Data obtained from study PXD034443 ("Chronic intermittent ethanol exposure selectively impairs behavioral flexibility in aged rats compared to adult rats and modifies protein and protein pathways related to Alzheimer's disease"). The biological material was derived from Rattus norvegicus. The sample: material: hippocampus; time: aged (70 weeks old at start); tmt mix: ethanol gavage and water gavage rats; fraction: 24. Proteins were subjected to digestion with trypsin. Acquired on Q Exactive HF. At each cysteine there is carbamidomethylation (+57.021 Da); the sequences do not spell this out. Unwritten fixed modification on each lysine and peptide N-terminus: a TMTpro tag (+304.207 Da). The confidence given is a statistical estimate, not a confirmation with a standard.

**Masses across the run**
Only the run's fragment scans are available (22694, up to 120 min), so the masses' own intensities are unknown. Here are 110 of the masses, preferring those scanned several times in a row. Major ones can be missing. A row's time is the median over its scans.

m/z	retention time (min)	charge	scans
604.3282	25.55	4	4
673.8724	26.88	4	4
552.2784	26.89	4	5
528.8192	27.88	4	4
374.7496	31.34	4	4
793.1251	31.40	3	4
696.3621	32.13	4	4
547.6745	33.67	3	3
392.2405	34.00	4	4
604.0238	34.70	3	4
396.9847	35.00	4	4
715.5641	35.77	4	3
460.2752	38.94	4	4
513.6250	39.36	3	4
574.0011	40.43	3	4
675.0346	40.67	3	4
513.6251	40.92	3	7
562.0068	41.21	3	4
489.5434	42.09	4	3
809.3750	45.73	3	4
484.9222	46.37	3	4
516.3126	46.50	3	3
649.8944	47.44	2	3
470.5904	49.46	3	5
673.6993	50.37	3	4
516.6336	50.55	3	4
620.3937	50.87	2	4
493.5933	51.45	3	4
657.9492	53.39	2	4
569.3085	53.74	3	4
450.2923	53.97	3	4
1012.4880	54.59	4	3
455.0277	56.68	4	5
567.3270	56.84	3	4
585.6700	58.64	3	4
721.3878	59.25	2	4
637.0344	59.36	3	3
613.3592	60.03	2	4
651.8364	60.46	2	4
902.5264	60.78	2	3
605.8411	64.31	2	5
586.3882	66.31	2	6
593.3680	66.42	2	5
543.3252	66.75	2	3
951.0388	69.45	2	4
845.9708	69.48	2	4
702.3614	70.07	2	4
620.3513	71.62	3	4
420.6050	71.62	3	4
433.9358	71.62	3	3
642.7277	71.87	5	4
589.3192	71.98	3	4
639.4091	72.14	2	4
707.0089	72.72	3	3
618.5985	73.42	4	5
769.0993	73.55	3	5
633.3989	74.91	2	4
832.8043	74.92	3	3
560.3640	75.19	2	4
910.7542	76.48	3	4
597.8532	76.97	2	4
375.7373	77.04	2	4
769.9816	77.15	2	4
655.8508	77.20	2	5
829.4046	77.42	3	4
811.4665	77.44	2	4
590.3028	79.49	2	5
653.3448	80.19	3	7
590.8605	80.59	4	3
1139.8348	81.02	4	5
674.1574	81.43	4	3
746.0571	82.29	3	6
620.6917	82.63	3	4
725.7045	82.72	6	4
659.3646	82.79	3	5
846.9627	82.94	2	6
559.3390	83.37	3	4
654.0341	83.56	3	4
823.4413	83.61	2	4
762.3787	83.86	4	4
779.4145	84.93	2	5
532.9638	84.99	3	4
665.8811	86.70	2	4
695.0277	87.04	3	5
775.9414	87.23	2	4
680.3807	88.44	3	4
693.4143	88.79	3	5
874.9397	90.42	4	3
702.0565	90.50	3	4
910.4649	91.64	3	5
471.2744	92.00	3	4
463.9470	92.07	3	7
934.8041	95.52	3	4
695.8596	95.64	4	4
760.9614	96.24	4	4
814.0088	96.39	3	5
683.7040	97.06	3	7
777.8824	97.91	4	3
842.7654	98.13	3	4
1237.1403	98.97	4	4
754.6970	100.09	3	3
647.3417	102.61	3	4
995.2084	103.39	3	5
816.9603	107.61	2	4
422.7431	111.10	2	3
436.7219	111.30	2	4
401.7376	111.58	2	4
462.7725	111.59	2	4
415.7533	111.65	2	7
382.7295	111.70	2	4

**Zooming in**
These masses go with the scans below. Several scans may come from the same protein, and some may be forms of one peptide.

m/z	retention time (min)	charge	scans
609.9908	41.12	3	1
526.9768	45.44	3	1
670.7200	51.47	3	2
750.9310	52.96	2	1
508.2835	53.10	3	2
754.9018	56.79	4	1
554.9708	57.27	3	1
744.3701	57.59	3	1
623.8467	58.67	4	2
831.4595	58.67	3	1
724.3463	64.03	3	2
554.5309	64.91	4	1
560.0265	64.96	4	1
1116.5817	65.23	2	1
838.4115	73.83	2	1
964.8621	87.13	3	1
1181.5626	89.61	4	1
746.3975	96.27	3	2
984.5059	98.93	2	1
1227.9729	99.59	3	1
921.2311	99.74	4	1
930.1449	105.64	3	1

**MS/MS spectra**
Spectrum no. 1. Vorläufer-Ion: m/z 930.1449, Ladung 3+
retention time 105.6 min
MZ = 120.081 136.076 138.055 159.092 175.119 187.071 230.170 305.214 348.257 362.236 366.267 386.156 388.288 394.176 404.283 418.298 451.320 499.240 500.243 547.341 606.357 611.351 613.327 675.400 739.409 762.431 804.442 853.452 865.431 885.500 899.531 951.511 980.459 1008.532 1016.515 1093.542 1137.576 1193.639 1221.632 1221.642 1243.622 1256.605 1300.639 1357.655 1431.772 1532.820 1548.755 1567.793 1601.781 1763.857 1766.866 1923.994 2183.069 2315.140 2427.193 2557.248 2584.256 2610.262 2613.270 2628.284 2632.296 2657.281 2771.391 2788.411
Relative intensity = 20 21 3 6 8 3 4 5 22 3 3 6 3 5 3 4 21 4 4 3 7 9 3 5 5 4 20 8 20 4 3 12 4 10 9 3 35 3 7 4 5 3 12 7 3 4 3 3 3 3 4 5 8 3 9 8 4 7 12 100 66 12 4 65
Peak assignments: -
ID: unknown

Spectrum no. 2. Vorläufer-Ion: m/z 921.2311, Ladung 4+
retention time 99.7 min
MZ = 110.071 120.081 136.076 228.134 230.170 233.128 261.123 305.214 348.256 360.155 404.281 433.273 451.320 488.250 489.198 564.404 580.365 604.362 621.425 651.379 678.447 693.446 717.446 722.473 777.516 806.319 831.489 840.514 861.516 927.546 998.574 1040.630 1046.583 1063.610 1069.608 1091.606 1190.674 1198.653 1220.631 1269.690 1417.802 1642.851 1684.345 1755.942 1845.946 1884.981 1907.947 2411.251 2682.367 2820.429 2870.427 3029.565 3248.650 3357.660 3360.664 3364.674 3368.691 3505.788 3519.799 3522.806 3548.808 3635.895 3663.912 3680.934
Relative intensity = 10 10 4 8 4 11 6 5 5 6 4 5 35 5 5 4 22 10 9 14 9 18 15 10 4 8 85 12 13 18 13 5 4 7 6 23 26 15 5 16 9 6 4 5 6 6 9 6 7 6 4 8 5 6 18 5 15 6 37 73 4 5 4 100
Peak assignments:
451.320 → y1
580.365 → y2
693.446 → y3
840.514 → y4
927.546 → y5
1040.630 → y6
1845.946 → y13
404.281 → b1
604.362 → b3
717.446 → b4
831.489 → b5
1091.606 → b7
1190.674 → b8
1417.802 → b10
1063.610 → a7
360.155 → int(PFD)
488.250 → int(LNPY)
489.198 → int(PFDE)
120.081 → imm(F)
136.076 → imm(Y)
305.214 → cleaved tag
ID: VAELNPYVQVSSSSAPFDETTDLSFLEK
Match probability: 99%
Other possibilities: none
Source protein: Ubiquitin-like modifier activating enzyme 6 (Uba6, A0ABK0LTY5)

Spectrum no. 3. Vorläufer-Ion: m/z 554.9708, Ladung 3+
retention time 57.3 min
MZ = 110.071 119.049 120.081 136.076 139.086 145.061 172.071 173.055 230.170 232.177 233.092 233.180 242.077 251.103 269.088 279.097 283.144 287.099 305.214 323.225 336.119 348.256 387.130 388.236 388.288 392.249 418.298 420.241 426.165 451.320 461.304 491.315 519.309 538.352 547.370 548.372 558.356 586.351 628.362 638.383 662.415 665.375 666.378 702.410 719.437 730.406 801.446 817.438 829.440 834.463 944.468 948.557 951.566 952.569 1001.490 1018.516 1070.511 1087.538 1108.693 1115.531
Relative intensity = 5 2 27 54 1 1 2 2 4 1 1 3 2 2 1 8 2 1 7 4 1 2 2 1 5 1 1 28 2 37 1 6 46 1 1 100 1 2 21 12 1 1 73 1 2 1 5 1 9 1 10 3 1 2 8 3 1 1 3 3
Peak assignments:
451.320 → y1
548.372 → y2
662.415 → y3
719.437 → y4
834.463 → y5
420.241 → b1
519.309 → b2
666.378 → b3
829.440 → b4
944.468 → b5
1001.490 → b6
1115.531 → b7
702.410 → y4-NH3
817.438 → y5-NH3
392.249 → a1
491.315 → a2
638.383 → a3
801.446 → a4
1087.538 → a7
145.061 → int(DG-CO)
172.071 → int(GN)
173.055 → int(DG)
251.103 → int(YD-CO)
279.097 → int(YD)
287.099 → int(DGN)
336.119 → int(YDG)
426.165 → int(FYD)
120.081 → imm(F)
136.076 → imm(Y)
305.214 → cleaved tag
ID: DVFYDGNPK
Match probability: 99%
Other possibilities: none
Source protein: Selenoprotein O (Selenoo, B2GVA1)

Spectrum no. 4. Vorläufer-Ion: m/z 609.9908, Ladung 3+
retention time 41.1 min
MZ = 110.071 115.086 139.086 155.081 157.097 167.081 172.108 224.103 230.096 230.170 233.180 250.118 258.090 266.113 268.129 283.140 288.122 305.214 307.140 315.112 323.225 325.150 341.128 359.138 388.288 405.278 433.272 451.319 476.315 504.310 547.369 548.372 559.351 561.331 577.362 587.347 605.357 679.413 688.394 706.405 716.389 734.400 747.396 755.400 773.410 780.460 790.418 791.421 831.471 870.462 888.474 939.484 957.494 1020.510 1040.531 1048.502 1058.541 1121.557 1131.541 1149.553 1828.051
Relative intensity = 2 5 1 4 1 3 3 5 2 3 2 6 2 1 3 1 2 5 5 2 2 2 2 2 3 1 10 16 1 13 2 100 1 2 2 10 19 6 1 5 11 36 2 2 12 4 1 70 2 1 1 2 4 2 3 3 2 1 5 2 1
Peak assignments:
451.319 → y1
548.372 → y2
679.413 → y3
780.460 → y4
433.272 → b1
504.310 → b2
605.357 → b3
734.400 → b4
791.421 → b5
888.474 → b6
1048.502 → b7
1149.553 → b8
1020.510 → y6-NH3
587.347 → b3-H2O
716.389 → b4-H2O
773.410 → b5-H2O
870.462 → b6-H2O
1131.541 → b8-H2O
405.278 → a1
476.315 → a2
577.362 → a3
706.405 → a4
1121.557 → a8
155.081 → int(GP)
230.096 → int(PC-CO)
258.090 → int(PC)
315.112 → int(GPC)
341.128 → int(PCT-H2O)
359.138 → int(PCT)
305.214 → cleaved tag
ID: QATEGPCTMPK
Match probability: 99%
Other possibilities: none
Source protein: Enoyl-CoA delta isomerase 2 (Eci2, Q5XIC0)

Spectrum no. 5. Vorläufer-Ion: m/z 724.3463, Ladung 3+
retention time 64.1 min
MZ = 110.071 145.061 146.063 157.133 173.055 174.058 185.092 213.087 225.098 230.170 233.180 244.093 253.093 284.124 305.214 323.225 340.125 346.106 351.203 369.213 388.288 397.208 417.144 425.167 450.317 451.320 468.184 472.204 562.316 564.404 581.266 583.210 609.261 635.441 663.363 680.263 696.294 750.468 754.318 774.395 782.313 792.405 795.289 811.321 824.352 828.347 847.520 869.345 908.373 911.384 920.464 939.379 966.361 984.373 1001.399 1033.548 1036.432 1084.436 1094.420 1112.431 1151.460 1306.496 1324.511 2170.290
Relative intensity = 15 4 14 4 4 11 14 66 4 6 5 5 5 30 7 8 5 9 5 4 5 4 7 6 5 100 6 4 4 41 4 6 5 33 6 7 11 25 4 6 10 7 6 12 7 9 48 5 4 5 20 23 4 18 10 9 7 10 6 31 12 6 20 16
Peak assignments: -
ID: unidentified

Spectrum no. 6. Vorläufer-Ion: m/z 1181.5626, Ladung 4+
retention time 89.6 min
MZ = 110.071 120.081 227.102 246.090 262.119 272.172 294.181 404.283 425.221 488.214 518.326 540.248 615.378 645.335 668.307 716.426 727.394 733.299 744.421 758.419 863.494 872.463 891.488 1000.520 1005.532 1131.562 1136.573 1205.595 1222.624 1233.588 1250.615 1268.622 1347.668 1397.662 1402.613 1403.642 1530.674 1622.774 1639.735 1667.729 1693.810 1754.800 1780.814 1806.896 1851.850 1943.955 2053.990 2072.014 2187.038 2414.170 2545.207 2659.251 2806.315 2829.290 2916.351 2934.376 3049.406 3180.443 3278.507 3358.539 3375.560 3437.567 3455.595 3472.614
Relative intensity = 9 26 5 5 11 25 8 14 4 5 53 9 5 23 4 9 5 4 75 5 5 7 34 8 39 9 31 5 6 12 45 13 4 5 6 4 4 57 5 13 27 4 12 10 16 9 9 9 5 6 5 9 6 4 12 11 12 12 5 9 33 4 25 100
Peak assignments:
272.172 → y2
645.335 → y5
758.419 → y6
872.463 → y7
1000.520 → y8
1131.562 → y9
1268.622 → y10
1397.662 → y11
1622.774 → y13
1693.810 → y14
1806.896 → y15
1943.955 → y16
2072.014 → y17
2187.038 → y18
2414.170 → y20
2545.207 → y21
2659.251 → y22
2806.315 → y23
2934.376 → y24
3049.406 → y25
3180.443 → y26
404.283 → b1
518.326 → b2
615.378 → b3
744.421 → b4
891.488 → b5
1005.532 → b6
1136.573 → b7
1250.615 → b8
1347.668 → b9
3455.595 → b27
2053.990 → y17-H2O
2916.351 → y24-H2O
3358.539 → y28-H2O
727.394 → b4-NH3
1233.588 → b8-NH3
716.426 → a4
863.494 → a5
1222.624 → a8
227.102 → int(PE)
246.090 → int(NM)
262.119 → int(FN)
294.181 → int(PPV)
425.221 → int(PPVM)
488.214 → int(NPEF)
540.248 → int(PPVMD)
668.307 → int(PPVMDQ)
733.299 → int(PEFNMN)
110.071 → imm(H)
120.081 → imm(F)
ID: VNPEFNMNPPVMDQFNMNLDQHLAPQEHMQNLPFEPR
Match probability: 99%
Other possibilities: none
Source protein: Adhesion G protein-coupled receptor B3 (Adgrb3, D4A831)

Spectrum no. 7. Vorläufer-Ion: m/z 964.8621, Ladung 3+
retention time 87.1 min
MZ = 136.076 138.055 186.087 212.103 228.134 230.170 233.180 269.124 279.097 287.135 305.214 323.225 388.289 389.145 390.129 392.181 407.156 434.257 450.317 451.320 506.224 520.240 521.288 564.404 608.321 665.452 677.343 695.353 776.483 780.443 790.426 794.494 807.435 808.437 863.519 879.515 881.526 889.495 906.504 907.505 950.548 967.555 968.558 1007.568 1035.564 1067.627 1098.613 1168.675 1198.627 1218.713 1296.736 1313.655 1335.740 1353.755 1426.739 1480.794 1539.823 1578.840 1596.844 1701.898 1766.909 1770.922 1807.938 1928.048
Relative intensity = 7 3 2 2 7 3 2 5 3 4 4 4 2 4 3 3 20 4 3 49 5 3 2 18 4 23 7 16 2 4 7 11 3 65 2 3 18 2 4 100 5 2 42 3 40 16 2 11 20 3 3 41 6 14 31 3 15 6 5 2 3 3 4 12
Peak assignments:
451.320 → y1
564.404 → y2
665.452 → y3
794.494 → y4
881.526 → y5
968.558 → y6
1067.627 → y7
1168.675 → y8
1296.736 → y9
1353.755 → y10
434.257 → b1
521.288 → b2
608.321 → b3
695.353 → b4
808.437 → b5
907.505 → b6
1035.564 → b7
1198.627 → b8
1313.655 → b9
1426.739 → b10
1539.823 → b11
1596.844 → b12
776.483 → y4-H2O
863.519 → y5-H2O
950.548 → y6-H2O
1335.740 → y10-H2O
677.343 → b4-H2O
790.426 → b5-H2O
889.495 → b6-H2O
1578.840 → b12-H2O
1807.938 → b14-H2O
780.443 → a5
879.515 → a6
1007.568 → a7
186.087 → int(GQ)
228.134 → int(VQ)
269.124 → int(GQT-H2O)
279.097 → int(YD)
287.135 → int(GQT)
392.181 → int(YDL)
407.156 → int(QYD)
506.224 → int(VQYD)
520.240 → int(QYDL)
136.076 → imm(Y)
305.214 → cleaved tag
ID: ESSSLVQYDLIGQTVSSETIK
Match probability: 99%
Other possibilities: none
Source protein: Gamma-aminobutyric acid receptor subunit alpha-4 (Gabra4, P28471)

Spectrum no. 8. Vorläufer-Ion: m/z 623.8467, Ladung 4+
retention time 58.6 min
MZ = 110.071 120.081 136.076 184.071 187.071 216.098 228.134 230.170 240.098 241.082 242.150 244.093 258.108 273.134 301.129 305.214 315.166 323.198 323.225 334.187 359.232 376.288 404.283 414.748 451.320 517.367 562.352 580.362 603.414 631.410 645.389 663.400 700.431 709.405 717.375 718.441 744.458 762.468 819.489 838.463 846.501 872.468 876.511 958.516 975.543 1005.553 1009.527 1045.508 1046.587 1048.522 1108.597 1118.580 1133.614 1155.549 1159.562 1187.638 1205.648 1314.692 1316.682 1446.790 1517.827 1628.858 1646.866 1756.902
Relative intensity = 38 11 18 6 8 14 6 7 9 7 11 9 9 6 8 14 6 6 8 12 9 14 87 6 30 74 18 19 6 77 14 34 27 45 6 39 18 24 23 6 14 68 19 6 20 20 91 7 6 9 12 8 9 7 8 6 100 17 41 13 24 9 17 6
Peak assignments:
451.320 → y1
580.362 → y2
709.405 → y3
872.468 → y4
1009.527 → y5
1108.597 → y6
1205.648 → y7
1446.790 → y9
1517.827 → y10
1646.866 → y11
404.283 → b1
517.367 → b2
631.410 → b3
718.441 → b4
846.501 → b5
975.543 → b6
1046.587 → b7
562.352 → y2-H2O
1187.638 → y7-H2O
1316.682 → y8-NH3
1628.858 → y11-H2O
1756.902 → y12-H2O
700.431 → b4-H2O
958.516 → b6-NH3
376.288 → a1
603.414 → a3
216.098 → int(SQ)
228.134 → int(LN)
240.098 → int(QE-H2O)
242.150 → int(LQ)
258.108 → int(QE)
273.134 → int(HY-CO)
301.129 → int(HY)
315.166 → int(LNS)
334.187 → int(PVH)
110.071 → imm(H)
136.076 → imm(Y)
305.214 → cleaved tag
ID: VLNSQEALQPVHYEEK
Match probability: 99%
Other possibilities: none
Source protein: Amine oxidase [flavin-containing] B (Maob, P19643)

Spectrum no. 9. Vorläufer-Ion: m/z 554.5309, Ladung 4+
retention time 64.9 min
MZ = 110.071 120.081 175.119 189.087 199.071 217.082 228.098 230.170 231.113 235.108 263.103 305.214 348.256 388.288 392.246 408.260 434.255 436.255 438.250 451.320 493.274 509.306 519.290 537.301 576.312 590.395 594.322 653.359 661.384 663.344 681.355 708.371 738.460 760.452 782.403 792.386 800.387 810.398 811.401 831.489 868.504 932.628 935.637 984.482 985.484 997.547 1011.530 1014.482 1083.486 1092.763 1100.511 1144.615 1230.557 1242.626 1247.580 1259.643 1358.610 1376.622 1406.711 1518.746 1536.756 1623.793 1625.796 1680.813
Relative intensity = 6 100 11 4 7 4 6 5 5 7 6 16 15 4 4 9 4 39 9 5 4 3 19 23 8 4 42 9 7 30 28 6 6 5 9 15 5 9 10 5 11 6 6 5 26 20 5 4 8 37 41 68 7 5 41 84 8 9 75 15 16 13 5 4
Peak assignments:
175.119 → y1
738.460 → y3
434.255 → y4++
811.401 → y10++
436.255 → b1
537.301 → b2
594.322 → b3
681.355 → b4
810.398 → b5
590.395 → y2-NH3
519.290 → b2-H2O
576.312 → b3-H2O
663.344 → b4-H2O
792.386 → b5-H2O
408.260 → a1
509.306 → a2
653.359 → a4
782.403 → a5
120.081 → imm(F)
305.214 → cleaved tag
ID: MTGSEFDFEEMKR
Match probability: 99%
Other possibilities: none
Source protein: Rab GDP dissociation inhibitor beta (Gdi2, P50399)

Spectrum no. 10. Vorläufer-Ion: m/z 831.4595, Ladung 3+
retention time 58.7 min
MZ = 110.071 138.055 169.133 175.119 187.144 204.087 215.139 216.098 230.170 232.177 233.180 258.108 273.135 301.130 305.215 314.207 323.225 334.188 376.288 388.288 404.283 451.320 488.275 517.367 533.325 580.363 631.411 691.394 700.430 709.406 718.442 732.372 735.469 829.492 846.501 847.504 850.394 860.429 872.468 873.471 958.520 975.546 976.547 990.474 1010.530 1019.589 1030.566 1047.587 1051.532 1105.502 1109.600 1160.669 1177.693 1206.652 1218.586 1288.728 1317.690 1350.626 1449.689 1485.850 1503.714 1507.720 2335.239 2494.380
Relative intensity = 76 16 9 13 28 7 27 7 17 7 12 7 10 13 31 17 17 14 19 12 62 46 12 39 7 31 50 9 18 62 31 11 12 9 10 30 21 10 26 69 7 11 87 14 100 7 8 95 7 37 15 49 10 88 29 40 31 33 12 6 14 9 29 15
Same neutral mass as scan 8, in a different charge state and at about the same time. Recurring here: scan 8's b3, b4, b5, b6, y1, y2, y3 and y4.
Peak assignments:
451.320 → y1
580.363 → y2
709.406 → y3
872.468 → y4
404.283 → b1
517.367 → b2
631.411 → b3
718.442 → b4
846.501 → b5
975.546 → b6
691.394 → y3-H2O
700.430 → b4-H2O
958.520 → b6-NH3
376.288 → a1
334.188 → int(PVH)
110.071 → imm(H)
305.215 → cleaved tag
ID: VLNSQEALQPVHYEEK
Match probability: 99%
Other possibilities: none
Source protein: Amine oxidase [flavin-containing] B (Maob, P19643)

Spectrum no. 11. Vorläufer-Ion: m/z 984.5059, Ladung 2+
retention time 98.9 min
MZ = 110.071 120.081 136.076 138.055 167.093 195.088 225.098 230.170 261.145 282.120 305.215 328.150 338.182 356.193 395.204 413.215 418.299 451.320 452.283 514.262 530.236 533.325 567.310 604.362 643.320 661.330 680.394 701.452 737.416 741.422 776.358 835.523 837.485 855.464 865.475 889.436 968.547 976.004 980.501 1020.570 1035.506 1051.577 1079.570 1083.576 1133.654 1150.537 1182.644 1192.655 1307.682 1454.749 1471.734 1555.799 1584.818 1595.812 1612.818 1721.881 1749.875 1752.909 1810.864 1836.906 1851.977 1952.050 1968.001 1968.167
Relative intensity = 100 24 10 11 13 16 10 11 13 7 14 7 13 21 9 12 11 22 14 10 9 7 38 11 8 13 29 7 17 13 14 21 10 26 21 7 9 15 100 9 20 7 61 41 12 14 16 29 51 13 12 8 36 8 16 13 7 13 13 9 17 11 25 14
Peak assignments:
356.193 → y3
413.215 → y4
514.262 → y5
661.330 → y6
776.358 → y7
889.436 → y8
452.283 → b1
567.310 → b2
680.394 → b3
737.416 → b4
865.475 → b5
980.501 → b6
1079.570 → b7
1192.655 → b8
1307.682 → b9
1454.749 → b10
1555.799 → b11
1612.818 → b12
1749.875 → b13
1836.906 → b14
338.182 → y3-H2O
395.204 → y4-H2O
643.320 → y6-H2O
837.485 → a5
1051.577 → a7
1584.818 → a12
1721.881 → a13
1968.001 → precursor
167.093 → int(GH-CO)
195.088 → int(GH)
225.098 → int(HS)
282.120 → int(GHS)
110.071 → imm(H)
120.081 → imm(F)
305.215 → cleaved tag
ID: FDLGQDVIDFTGHSL
Match probability: 99%
Other possibilities: none
Source protein: Rab GDP dissociation inhibitor beta (Gdi2, P50399)

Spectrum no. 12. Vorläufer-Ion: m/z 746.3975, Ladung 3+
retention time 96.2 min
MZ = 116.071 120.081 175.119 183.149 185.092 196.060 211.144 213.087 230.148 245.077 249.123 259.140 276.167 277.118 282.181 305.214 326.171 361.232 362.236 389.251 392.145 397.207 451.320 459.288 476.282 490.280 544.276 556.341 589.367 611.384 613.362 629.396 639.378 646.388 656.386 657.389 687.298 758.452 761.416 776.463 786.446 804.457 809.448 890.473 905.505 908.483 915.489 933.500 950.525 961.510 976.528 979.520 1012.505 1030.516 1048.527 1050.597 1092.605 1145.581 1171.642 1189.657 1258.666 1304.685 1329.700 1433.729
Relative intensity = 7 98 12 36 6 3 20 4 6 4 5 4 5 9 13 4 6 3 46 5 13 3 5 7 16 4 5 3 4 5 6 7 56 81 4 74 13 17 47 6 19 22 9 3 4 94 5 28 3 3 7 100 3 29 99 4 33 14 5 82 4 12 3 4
Peak assignments:
175.119 → y1
276.167 → y2
389.251 → y3
476.282 → y4
589.367 → y5
646.388 → y6
761.416 → y7
908.483 → y8
979.520 → y9
1092.605 → y10
1189.657 → y11
1304.685 → y12
1433.729 → y13
362.236 → b1
459.288 → b2
556.341 → b3
657.389 → b4
804.457 → b5
933.500 → b6
1048.527 → b7
1145.581 → b8
1258.666 → b9
1329.700 → b10
259.140 → y2-NH3
890.473 → y8-H2O
961.510 → y9-H2O
1171.642 → y11-H2O
639.378 → b4-H2O
786.446 → b5-H2O
915.489 → b6-H2O
1030.516 → b7-H2O
629.396 → a4
776.463 → a5
905.505 → a6
183.149 → int(PL-CO)
185.092 → int(DP-CO)
211.144 → int(PL)
213.087 → int(DP)
245.077 → int(ED)
249.123 → int(TF)
277.118 → int(FE)
282.181 → int(PLA)
326.171 → int(DPL)
392.145 → int(FED)
397.207 → int(DPLA)
544.276 → int(PLAFD)
687.298 → int(PPTFED)
120.081 → imm(F)
305.214 → cleaved tag
ID: GPPTFEDPLAFDGLSLTR
Match probability: 99%
Other possibilities: none
Source protein: Ecotropic viral integration site 5-like (Evi5l, A0A0G2K1A4)

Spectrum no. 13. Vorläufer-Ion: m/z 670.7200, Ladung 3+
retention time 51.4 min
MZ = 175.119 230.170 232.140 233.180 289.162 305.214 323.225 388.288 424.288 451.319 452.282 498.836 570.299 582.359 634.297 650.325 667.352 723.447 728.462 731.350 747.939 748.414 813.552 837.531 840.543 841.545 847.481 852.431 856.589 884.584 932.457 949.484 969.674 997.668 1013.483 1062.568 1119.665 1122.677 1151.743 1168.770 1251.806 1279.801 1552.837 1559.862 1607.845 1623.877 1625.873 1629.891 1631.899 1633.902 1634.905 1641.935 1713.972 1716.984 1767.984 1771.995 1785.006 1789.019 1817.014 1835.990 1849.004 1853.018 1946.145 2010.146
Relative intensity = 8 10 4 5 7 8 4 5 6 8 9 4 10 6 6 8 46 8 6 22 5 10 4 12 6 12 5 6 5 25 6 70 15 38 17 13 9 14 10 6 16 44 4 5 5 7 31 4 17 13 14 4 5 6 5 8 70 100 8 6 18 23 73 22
Peak assignments:
175.119 → y1
232.140 → y2
634.297 → y6
731.350 → y7
1013.483 → y10
452.282 → b1
884.584 → b2
997.668 → b3
1151.743 → b5
1279.801 → b6
570.299 → y6-CH4SO
667.352 → y7-CH4SO
852.431 → y9-CH4SO
949.484 → y10-CH4SO
1062.568 → y11-CH4SO
424.288 → a1
856.589 → a2
969.674 → a3
1251.806 → a6
2010.146 → precursor
305.214 → cleaved tag
ID: FKLPGQPPASM[Oxidation]GR
Match probability: 99%
Other possibilities: none
Source protein: Rab GDP dissociation inhibitor beta (Gdi2, P50399)

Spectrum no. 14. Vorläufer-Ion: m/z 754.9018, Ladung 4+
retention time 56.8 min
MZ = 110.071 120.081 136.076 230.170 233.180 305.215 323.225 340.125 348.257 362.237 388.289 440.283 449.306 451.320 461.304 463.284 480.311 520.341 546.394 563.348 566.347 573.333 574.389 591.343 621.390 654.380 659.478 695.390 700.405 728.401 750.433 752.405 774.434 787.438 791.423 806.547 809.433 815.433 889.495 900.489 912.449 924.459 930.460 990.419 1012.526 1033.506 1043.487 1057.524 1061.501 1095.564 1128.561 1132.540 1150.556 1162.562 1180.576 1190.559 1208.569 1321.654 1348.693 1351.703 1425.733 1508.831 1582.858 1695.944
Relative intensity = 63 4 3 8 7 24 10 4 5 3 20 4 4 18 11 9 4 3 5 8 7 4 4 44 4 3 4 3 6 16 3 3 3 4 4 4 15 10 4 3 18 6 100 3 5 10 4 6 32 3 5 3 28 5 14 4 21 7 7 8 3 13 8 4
Peak assignments:
451.320 → y1
566.347 → y2
695.390 → y3
752.405 → y4
809.433 → y5
924.459 → y6
1150.556 → y8
1582.858 → y9
1695.944 → y10
362.237 → b1
463.284 → b2
591.343 → b3
728.401 → b4
815.433 → b5
930.460 → b6
1061.501 → b7
1208.569 → b8
1321.654 → b9
791.423 → y5-H2O
1132.540 → y8-H2O
573.333 → b3-H2O
912.449 → b6-H2O
1043.487 → b7-H2O
1190.559 → b8-H2O
563.348 → a3
700.405 → a4
787.438 → a5
1033.506 → a7
1180.576 → a8
340.125 → int(HSD)
546.394 → int(LK)
659.478 → int(LLK)
774.434 → int(KPED)
806.547 → int(FLLK)
110.071 → imm(H)
120.081 → imm(F)
305.215 → cleaved tag
ID: GTQHSDMFLLKPEDGGEDK
Match probability: 99%
Other possibilities: none
Source protein: Kelch domain containing 4 (Klhdc4, D3ZU48)

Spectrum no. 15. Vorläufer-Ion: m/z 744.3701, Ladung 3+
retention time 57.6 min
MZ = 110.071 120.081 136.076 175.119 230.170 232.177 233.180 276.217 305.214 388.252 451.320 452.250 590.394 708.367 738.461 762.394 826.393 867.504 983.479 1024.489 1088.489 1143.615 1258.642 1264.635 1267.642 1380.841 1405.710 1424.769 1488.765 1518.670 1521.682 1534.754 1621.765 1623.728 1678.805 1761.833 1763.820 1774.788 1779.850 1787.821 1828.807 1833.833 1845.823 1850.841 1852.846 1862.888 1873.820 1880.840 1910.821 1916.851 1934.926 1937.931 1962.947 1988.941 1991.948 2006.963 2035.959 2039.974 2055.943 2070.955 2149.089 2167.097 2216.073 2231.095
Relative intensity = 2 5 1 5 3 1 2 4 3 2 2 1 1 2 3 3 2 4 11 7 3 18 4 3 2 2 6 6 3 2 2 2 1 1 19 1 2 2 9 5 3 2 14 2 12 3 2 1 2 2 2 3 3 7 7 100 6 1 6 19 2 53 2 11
Against scan 9, this peptide measures about 15.99 Da heavier. Recurring here: scan 9's y1 and y3. Moved by the same mass: scan 9's b1 to 452.250, b5 to 826.393.
Peak assignments:
175.119 → y1
738.461 → y3
867.504 → y4
1143.615 → y6
1258.642 → y7
1405.710 → y8
1534.754 → y9
1678.805 → y11
1779.850 → y12
452.250 → b1
826.393 → b5
1088.489 → b7
590.394 → y2-NH3
1761.833 → y12-H2O
762.394 → b5-CH4SO
1024.489 → b7-CH4SO
2039.974 → b12-NH3
2231.095 → precursor
120.081 → imm(F)
305.214 → cleaved tag
ID: M[Oxidation]TGSEFDFEEMKR
Match probability: 99%
Other possibilities: none
Source protein: Rab GDP dissociation inhibitor beta (Gdi2, P50399)

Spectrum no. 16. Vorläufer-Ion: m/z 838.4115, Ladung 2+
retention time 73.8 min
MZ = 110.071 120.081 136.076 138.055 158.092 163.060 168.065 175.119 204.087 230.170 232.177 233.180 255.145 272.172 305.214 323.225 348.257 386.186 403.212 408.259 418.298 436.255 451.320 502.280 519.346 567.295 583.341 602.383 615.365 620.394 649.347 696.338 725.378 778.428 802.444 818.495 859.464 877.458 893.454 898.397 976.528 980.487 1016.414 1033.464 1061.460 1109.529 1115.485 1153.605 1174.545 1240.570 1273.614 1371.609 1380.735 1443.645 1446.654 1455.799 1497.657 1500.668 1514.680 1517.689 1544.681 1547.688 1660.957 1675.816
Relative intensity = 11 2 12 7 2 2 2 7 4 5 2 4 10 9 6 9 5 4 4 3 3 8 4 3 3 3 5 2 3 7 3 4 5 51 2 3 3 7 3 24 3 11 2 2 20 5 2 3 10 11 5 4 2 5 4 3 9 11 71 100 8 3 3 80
Peak assignments:
175.119 → y1
272.172 → y2
403.212 → y3
502.280 → y4
615.365 → y5
778.428 → y6
893.454 → y7
980.487 → y8
1109.529 → y9
1240.570 → y10
436.255 → b1
567.295 → b2
696.338 → b3
898.397 → b5
1061.460 → b6
1174.545 → b7
1273.614 → b8
158.092 → y1-NH3
255.145 → y2-NH3
386.186 → y3-NH3
408.259 → a1
1033.464 → a6
1675.816 → precursor
136.076 → imm(Y)
305.214 → cleaved tag
ID: MMESDYIVMPR
Match probability: 99%
Other possibilities: none
Source protein: Adhesion G protein-coupled receptor B3 (Adgrb3, D4A831)

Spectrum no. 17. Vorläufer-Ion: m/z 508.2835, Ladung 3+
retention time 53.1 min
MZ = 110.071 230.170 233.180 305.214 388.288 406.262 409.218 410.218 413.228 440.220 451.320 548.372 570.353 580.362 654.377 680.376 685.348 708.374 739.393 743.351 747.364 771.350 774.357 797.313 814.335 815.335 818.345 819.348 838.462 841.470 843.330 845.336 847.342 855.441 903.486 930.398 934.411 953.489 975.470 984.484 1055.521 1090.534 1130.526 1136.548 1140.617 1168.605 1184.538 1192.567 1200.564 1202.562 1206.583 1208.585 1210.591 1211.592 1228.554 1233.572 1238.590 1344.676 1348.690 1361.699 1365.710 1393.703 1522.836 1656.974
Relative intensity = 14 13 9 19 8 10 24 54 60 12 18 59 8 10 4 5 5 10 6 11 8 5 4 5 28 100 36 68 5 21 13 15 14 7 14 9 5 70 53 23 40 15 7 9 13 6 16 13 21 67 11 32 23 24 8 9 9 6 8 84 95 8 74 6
Peak assignments:
451.320 → y1
548.372 → y2
841.470 → y5
406.262 → b1
739.393 → b4
838.462 → b5
975.470 → b6
953.489 → y6-NH3
654.377 → a3
1522.836 → precursor
305.214 → cleaved tag
ID: TFEGVDPK + a sodium ion in place of a proton (+21.982 Da) (site open)
Match probability: 90%
Other possibilities: none
Source protein: Rab GDP dissociation inhibitor beta (Gdi2, P50399)

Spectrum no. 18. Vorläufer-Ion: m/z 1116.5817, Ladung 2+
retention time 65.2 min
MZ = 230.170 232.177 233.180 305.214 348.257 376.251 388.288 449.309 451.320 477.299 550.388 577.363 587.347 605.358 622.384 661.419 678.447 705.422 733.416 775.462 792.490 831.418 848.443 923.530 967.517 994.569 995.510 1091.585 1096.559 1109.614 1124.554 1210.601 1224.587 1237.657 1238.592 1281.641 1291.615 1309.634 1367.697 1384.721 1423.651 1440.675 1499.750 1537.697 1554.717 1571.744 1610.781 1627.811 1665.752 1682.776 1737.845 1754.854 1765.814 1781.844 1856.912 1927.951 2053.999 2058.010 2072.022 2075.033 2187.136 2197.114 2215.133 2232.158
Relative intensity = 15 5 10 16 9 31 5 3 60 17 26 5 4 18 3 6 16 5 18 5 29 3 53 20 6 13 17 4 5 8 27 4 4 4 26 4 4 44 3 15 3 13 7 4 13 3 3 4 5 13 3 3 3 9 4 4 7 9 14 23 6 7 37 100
Peak assignments:
451.320 → y1
550.388 → y2
678.447 → y3
792.490 → y4
923.530 → y5
994.569 → y6
1237.657 → y8
1384.721 → y9
1499.750 → y10
1627.811 → y11
1856.912 → y13
376.251 → b1
477.299 → b2
605.358 → b3
733.416 → b4
848.443 → b5
995.510 → b6
1124.554 → b7
1238.592 → b8
1309.634 → b9
1440.675 → b10
1554.717 → b11
1682.776 → b12
1781.844 → b13
661.419 → y3-NH3
775.462 → y4-NH3
1091.585 → y7-NH3
1367.697 → y9-NH3
1610.781 → y11-NH3
1737.845 → y12-H2O
587.347 → b3-H2O
831.418 → b5-NH3
1291.615 → b9-H2O
1423.651 → b10-NH3
1537.697 → b11-NH3
1665.752 → b12-NH3
348.257 → a1
449.309 → a2
577.363 → a3
705.422 → a4
967.517 → a6
1096.559 → a7
1210.601 → a8
1281.641 → a9
2232.158 → precursor
305.214 → cleaved tag
ID: ATQQDFENAMNQVK
Match probability: 99%
Other possibilities: none
Source protein: Enoyl-CoA delta isomerase 2 (Eci2, Q5XIC0)

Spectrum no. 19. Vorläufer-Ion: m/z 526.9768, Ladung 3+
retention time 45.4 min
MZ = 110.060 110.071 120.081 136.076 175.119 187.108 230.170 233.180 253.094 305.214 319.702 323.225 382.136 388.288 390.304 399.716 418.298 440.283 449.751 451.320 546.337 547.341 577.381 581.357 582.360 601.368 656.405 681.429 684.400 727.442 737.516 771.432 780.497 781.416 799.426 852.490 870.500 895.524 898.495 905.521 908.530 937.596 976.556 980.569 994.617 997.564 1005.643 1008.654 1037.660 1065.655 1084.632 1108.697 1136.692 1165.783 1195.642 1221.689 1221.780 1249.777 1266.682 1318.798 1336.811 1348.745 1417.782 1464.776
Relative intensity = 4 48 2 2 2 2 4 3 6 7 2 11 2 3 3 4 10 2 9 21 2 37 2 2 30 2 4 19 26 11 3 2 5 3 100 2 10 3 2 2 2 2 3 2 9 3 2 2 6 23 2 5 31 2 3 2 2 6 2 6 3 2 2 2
Peak assignments:
451.320 → y1
582.360 → y2
681.429 → y3
780.497 → y4
895.524 → y5
418.298 → b1
547.341 → b2
684.400 → b3
799.426 → b4
898.495 → b5
449.751 → b5++
997.564 → b6
781.416 → b4-H2O
390.304 → a1
656.405 → a3
771.432 → a4
870.500 → a5
253.094 → int(HD)
382.136 → int(EHD)
110.071 → imm(H)
305.214 → cleaved tag
ID: IEHDVVMK
Match probability: 99%
Other possibilities: none
Source protein: Leydig cell tumor 10 kDa protein (Q05310)

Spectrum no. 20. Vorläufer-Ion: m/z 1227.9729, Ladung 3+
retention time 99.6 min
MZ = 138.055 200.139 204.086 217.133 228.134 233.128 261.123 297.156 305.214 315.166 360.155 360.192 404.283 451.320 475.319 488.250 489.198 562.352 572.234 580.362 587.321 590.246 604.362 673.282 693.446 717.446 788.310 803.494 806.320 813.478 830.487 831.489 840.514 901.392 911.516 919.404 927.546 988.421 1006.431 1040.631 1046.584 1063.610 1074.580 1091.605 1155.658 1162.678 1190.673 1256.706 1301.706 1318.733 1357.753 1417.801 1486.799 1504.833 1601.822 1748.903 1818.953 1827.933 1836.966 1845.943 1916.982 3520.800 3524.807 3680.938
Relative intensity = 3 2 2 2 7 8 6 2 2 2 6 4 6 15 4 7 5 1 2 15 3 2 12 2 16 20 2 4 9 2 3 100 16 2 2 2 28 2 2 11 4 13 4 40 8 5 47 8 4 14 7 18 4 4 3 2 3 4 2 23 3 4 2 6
Same neutral mass as scan 2, at another charge and at about the same time. Recurring here: scan 2's b10, y1, y2, y3, y4, y5, y6 and y13.
Peak assignments:
451.320 → y1
580.362 → y2
693.446 → y3
840.514 → y4
927.546 → y5
1040.631 → y6
1155.658 → y7
1256.706 → y8
1357.753 → y9
1486.799 → y10
1601.822 → y11
1748.903 → y12
1845.943 → y13
1916.982 → y14
404.283 → b1
475.319 → b2
604.362 → b3
717.446 → b4
831.489 → b5
1091.605 → b7
1190.673 → b8
1318.733 → b9
1417.801 → b10
1504.833 → b11
1836.966 → b15
562.352 → y2-H2O
1827.933 → y13-H2O
813.478 → b5-H2O
911.516 → b6-NH3
1074.580 → b7-NH3
1301.706 → b9-NH3
1818.953 → b15-H2O
803.494 → a5
1063.610 → a7
1162.678 → a8
200.139 → int(LN-CO)
228.134 → int(LN)
233.128 → int(PY-CO)
261.123 → int(PY)
297.156 → int(QVS-H2O)
315.166 → int(QVS)
360.155 → int(PFD)
360.192 → int(PYV)
488.250 → int(LNPY)
489.198 → int(PFDE)
587.321 → int(PYVQV)
590.246 → int(PFDET)
305.214 → cleaved tag
ID: VAELNPYVQVSSSSAPFDETTDLSFLEK
Match probability: 99%
Other possibilities: none
Source protein: Ubiquitin-like modifier activating enzyme 6 (Uba6, A0ABK0LTY5)

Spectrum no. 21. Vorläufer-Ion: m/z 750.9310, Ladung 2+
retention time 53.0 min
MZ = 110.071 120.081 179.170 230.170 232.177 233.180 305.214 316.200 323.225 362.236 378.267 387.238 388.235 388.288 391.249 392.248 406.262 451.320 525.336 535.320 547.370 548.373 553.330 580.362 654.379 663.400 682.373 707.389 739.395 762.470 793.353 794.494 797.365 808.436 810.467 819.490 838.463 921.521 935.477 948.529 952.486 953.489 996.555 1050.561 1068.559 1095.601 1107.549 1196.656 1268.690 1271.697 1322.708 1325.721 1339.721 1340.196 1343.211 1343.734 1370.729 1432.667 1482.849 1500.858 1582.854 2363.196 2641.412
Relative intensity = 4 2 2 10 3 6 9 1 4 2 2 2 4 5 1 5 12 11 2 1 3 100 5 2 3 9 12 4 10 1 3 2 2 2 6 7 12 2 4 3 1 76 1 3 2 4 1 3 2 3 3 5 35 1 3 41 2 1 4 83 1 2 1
Against scan 17, the neutral mass is about 21.98 Da lighter. Shared peaks include scan 17's b1, b4, b5, y1 and y2. Moved by the same mass: that scan's b6 to 953.489, y5 to 819.490.
Peak assignments:
451.320 → y1
548.373 → y2
663.400 → y3
762.470 → y4
819.490 → y5
948.529 → y6
1095.601 → y7
406.262 → b1
553.330 → b2
682.373 → b3
739.395 → b4
838.463 → b5
953.489 → b6
535.320 → b2-H2O
935.477 → b6-H2O
378.267 → a1
525.336 → a2
654.379 → a3
810.467 → a5
1500.858 → precursor
120.081 → imm(F)
305.214 → cleaved tag
ID: TFEGVDPK
Match probability: 99%
Other possibilities: none
Source protein: Rab GDP dissociation inhibitor beta (Gdi2, P50399)
Another precursor seems to contribute: SLSDTIEK (2+), giving y2 580.362, b4 707.389, y4 794.494, b5 808.436, b6 921.521, y6 996.555, b7 1050.561

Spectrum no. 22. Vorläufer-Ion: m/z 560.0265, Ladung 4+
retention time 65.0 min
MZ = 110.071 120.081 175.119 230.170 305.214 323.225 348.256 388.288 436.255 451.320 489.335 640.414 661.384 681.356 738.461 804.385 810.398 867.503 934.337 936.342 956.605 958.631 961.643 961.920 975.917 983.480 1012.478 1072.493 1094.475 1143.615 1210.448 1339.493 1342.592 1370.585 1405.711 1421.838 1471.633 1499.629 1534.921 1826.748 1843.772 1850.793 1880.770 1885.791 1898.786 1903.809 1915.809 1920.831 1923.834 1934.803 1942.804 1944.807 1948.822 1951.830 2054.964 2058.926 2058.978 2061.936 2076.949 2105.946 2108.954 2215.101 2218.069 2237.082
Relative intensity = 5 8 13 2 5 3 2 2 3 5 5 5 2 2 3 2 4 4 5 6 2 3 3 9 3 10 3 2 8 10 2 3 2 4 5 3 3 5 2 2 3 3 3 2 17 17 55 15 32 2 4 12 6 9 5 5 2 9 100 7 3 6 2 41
Peak assignments:
175.119 → y1
738.461 → y3
867.503 → y4
1143.615 → y6
1405.711 → y8
436.255 → b1
681.356 → b4
1094.475 → b7
1370.585 → b9
1499.629 → b10
1342.592 → a9
1471.633 → a10
2237.082 → precursor
120.081 → imm(F)
305.214 → cleaved tag
ID: MTGSEFDFEEMKR with a sodium ion in place of a proton (+21.982 Da) (unlocalised)
Match probability: 40%
Other possibilities: none
Source protein: Rab GDP dissociation inhibitor beta (Gdi2, P50399), if the peptide is right

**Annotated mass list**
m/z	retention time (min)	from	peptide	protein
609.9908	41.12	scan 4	QATEGPCTMPK	Eci2
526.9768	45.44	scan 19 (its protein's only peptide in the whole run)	IEHDVVMK	Leydig cell tumor 10 kDa protein (Q05310) (rests on one peptide)
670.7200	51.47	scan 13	FKLPGQPPASM[Oxidation]GR	Gdi2
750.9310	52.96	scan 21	TFEGVDPK	Gdi2
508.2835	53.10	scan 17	TFEGVDPK plus a sodium ion in place of a proton (+21.982 Da), site not determined	Gdi2
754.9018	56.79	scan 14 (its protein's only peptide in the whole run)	GTQHSDMFLLKPEDGGEDK	Klhdc4 (rests on one peptide)
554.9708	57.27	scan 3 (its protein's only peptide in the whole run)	DVFYDGNPK	Selenoo (rests on one peptide)
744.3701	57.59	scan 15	M[Oxidation]TGSEFDFEEMKR	Gdi2
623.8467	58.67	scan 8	VLNSQEALQPVHYEEK	Maob
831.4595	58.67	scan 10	VLNSQEALQPVHYEEK	Maob
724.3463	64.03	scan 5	unlabelled	-
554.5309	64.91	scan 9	MTGSEFDFEEMKR	Gdi2
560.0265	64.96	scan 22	MTGSEFDFEEMKR and a sodium ion in place of a proton (+21.982 Da), position not fixed by the fragments (only a guess)	Gdi2, if the peptide is right
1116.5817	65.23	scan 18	ATQQDFENAMNQVK	Eci2
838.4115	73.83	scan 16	MMESDYIVMPR	Adgrb3
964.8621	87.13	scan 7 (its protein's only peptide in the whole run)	ESSSLVQYDLIGQTVSSETIK	Gabra4 (rests on one peptide)
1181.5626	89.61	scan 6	VNPEFNMNPPVMDQFNMNLDQHLAPQEHMQNLPFEPR	Adgrb3
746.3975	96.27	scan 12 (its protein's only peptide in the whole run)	GPPTFEDPLAFDGLSLTR	Evi5l (rests on one peptide)
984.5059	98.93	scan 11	FDLGQDVIDFTGHSL	Gdi2
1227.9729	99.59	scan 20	VAELNPYVQVSSSSAPFDETTDLSFLEK	Uba6
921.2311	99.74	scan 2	VAELNPYVQVSSSSAPFDETTDLSFLEK	Uba6
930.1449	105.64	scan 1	unlabelled	-

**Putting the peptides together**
- Scans 4 and 18: 2 peptides of Enoyl-CoA delta isomerase 2 (Eci2, Q5XIC0). These scans cover residues 36-49 and 69-79 of its 391 residues.
- Scans 6 and 16: 2 peptides of Adhesion G protein-coupled receptor B3 (Adgrb3, D4A831). These scans cover residues 1303-1313 and 1345-1381 of its 1522 residues.
- Scans 9, 11, 13, 15, 17 and 21: 4 peptides of Rab GDP dissociation inhibitor beta (Gdi2, P50399). These scans cover residues 56-68, 157-164, 175-189 and 424-436 of its 445 residues. Scan 22 may belong here too.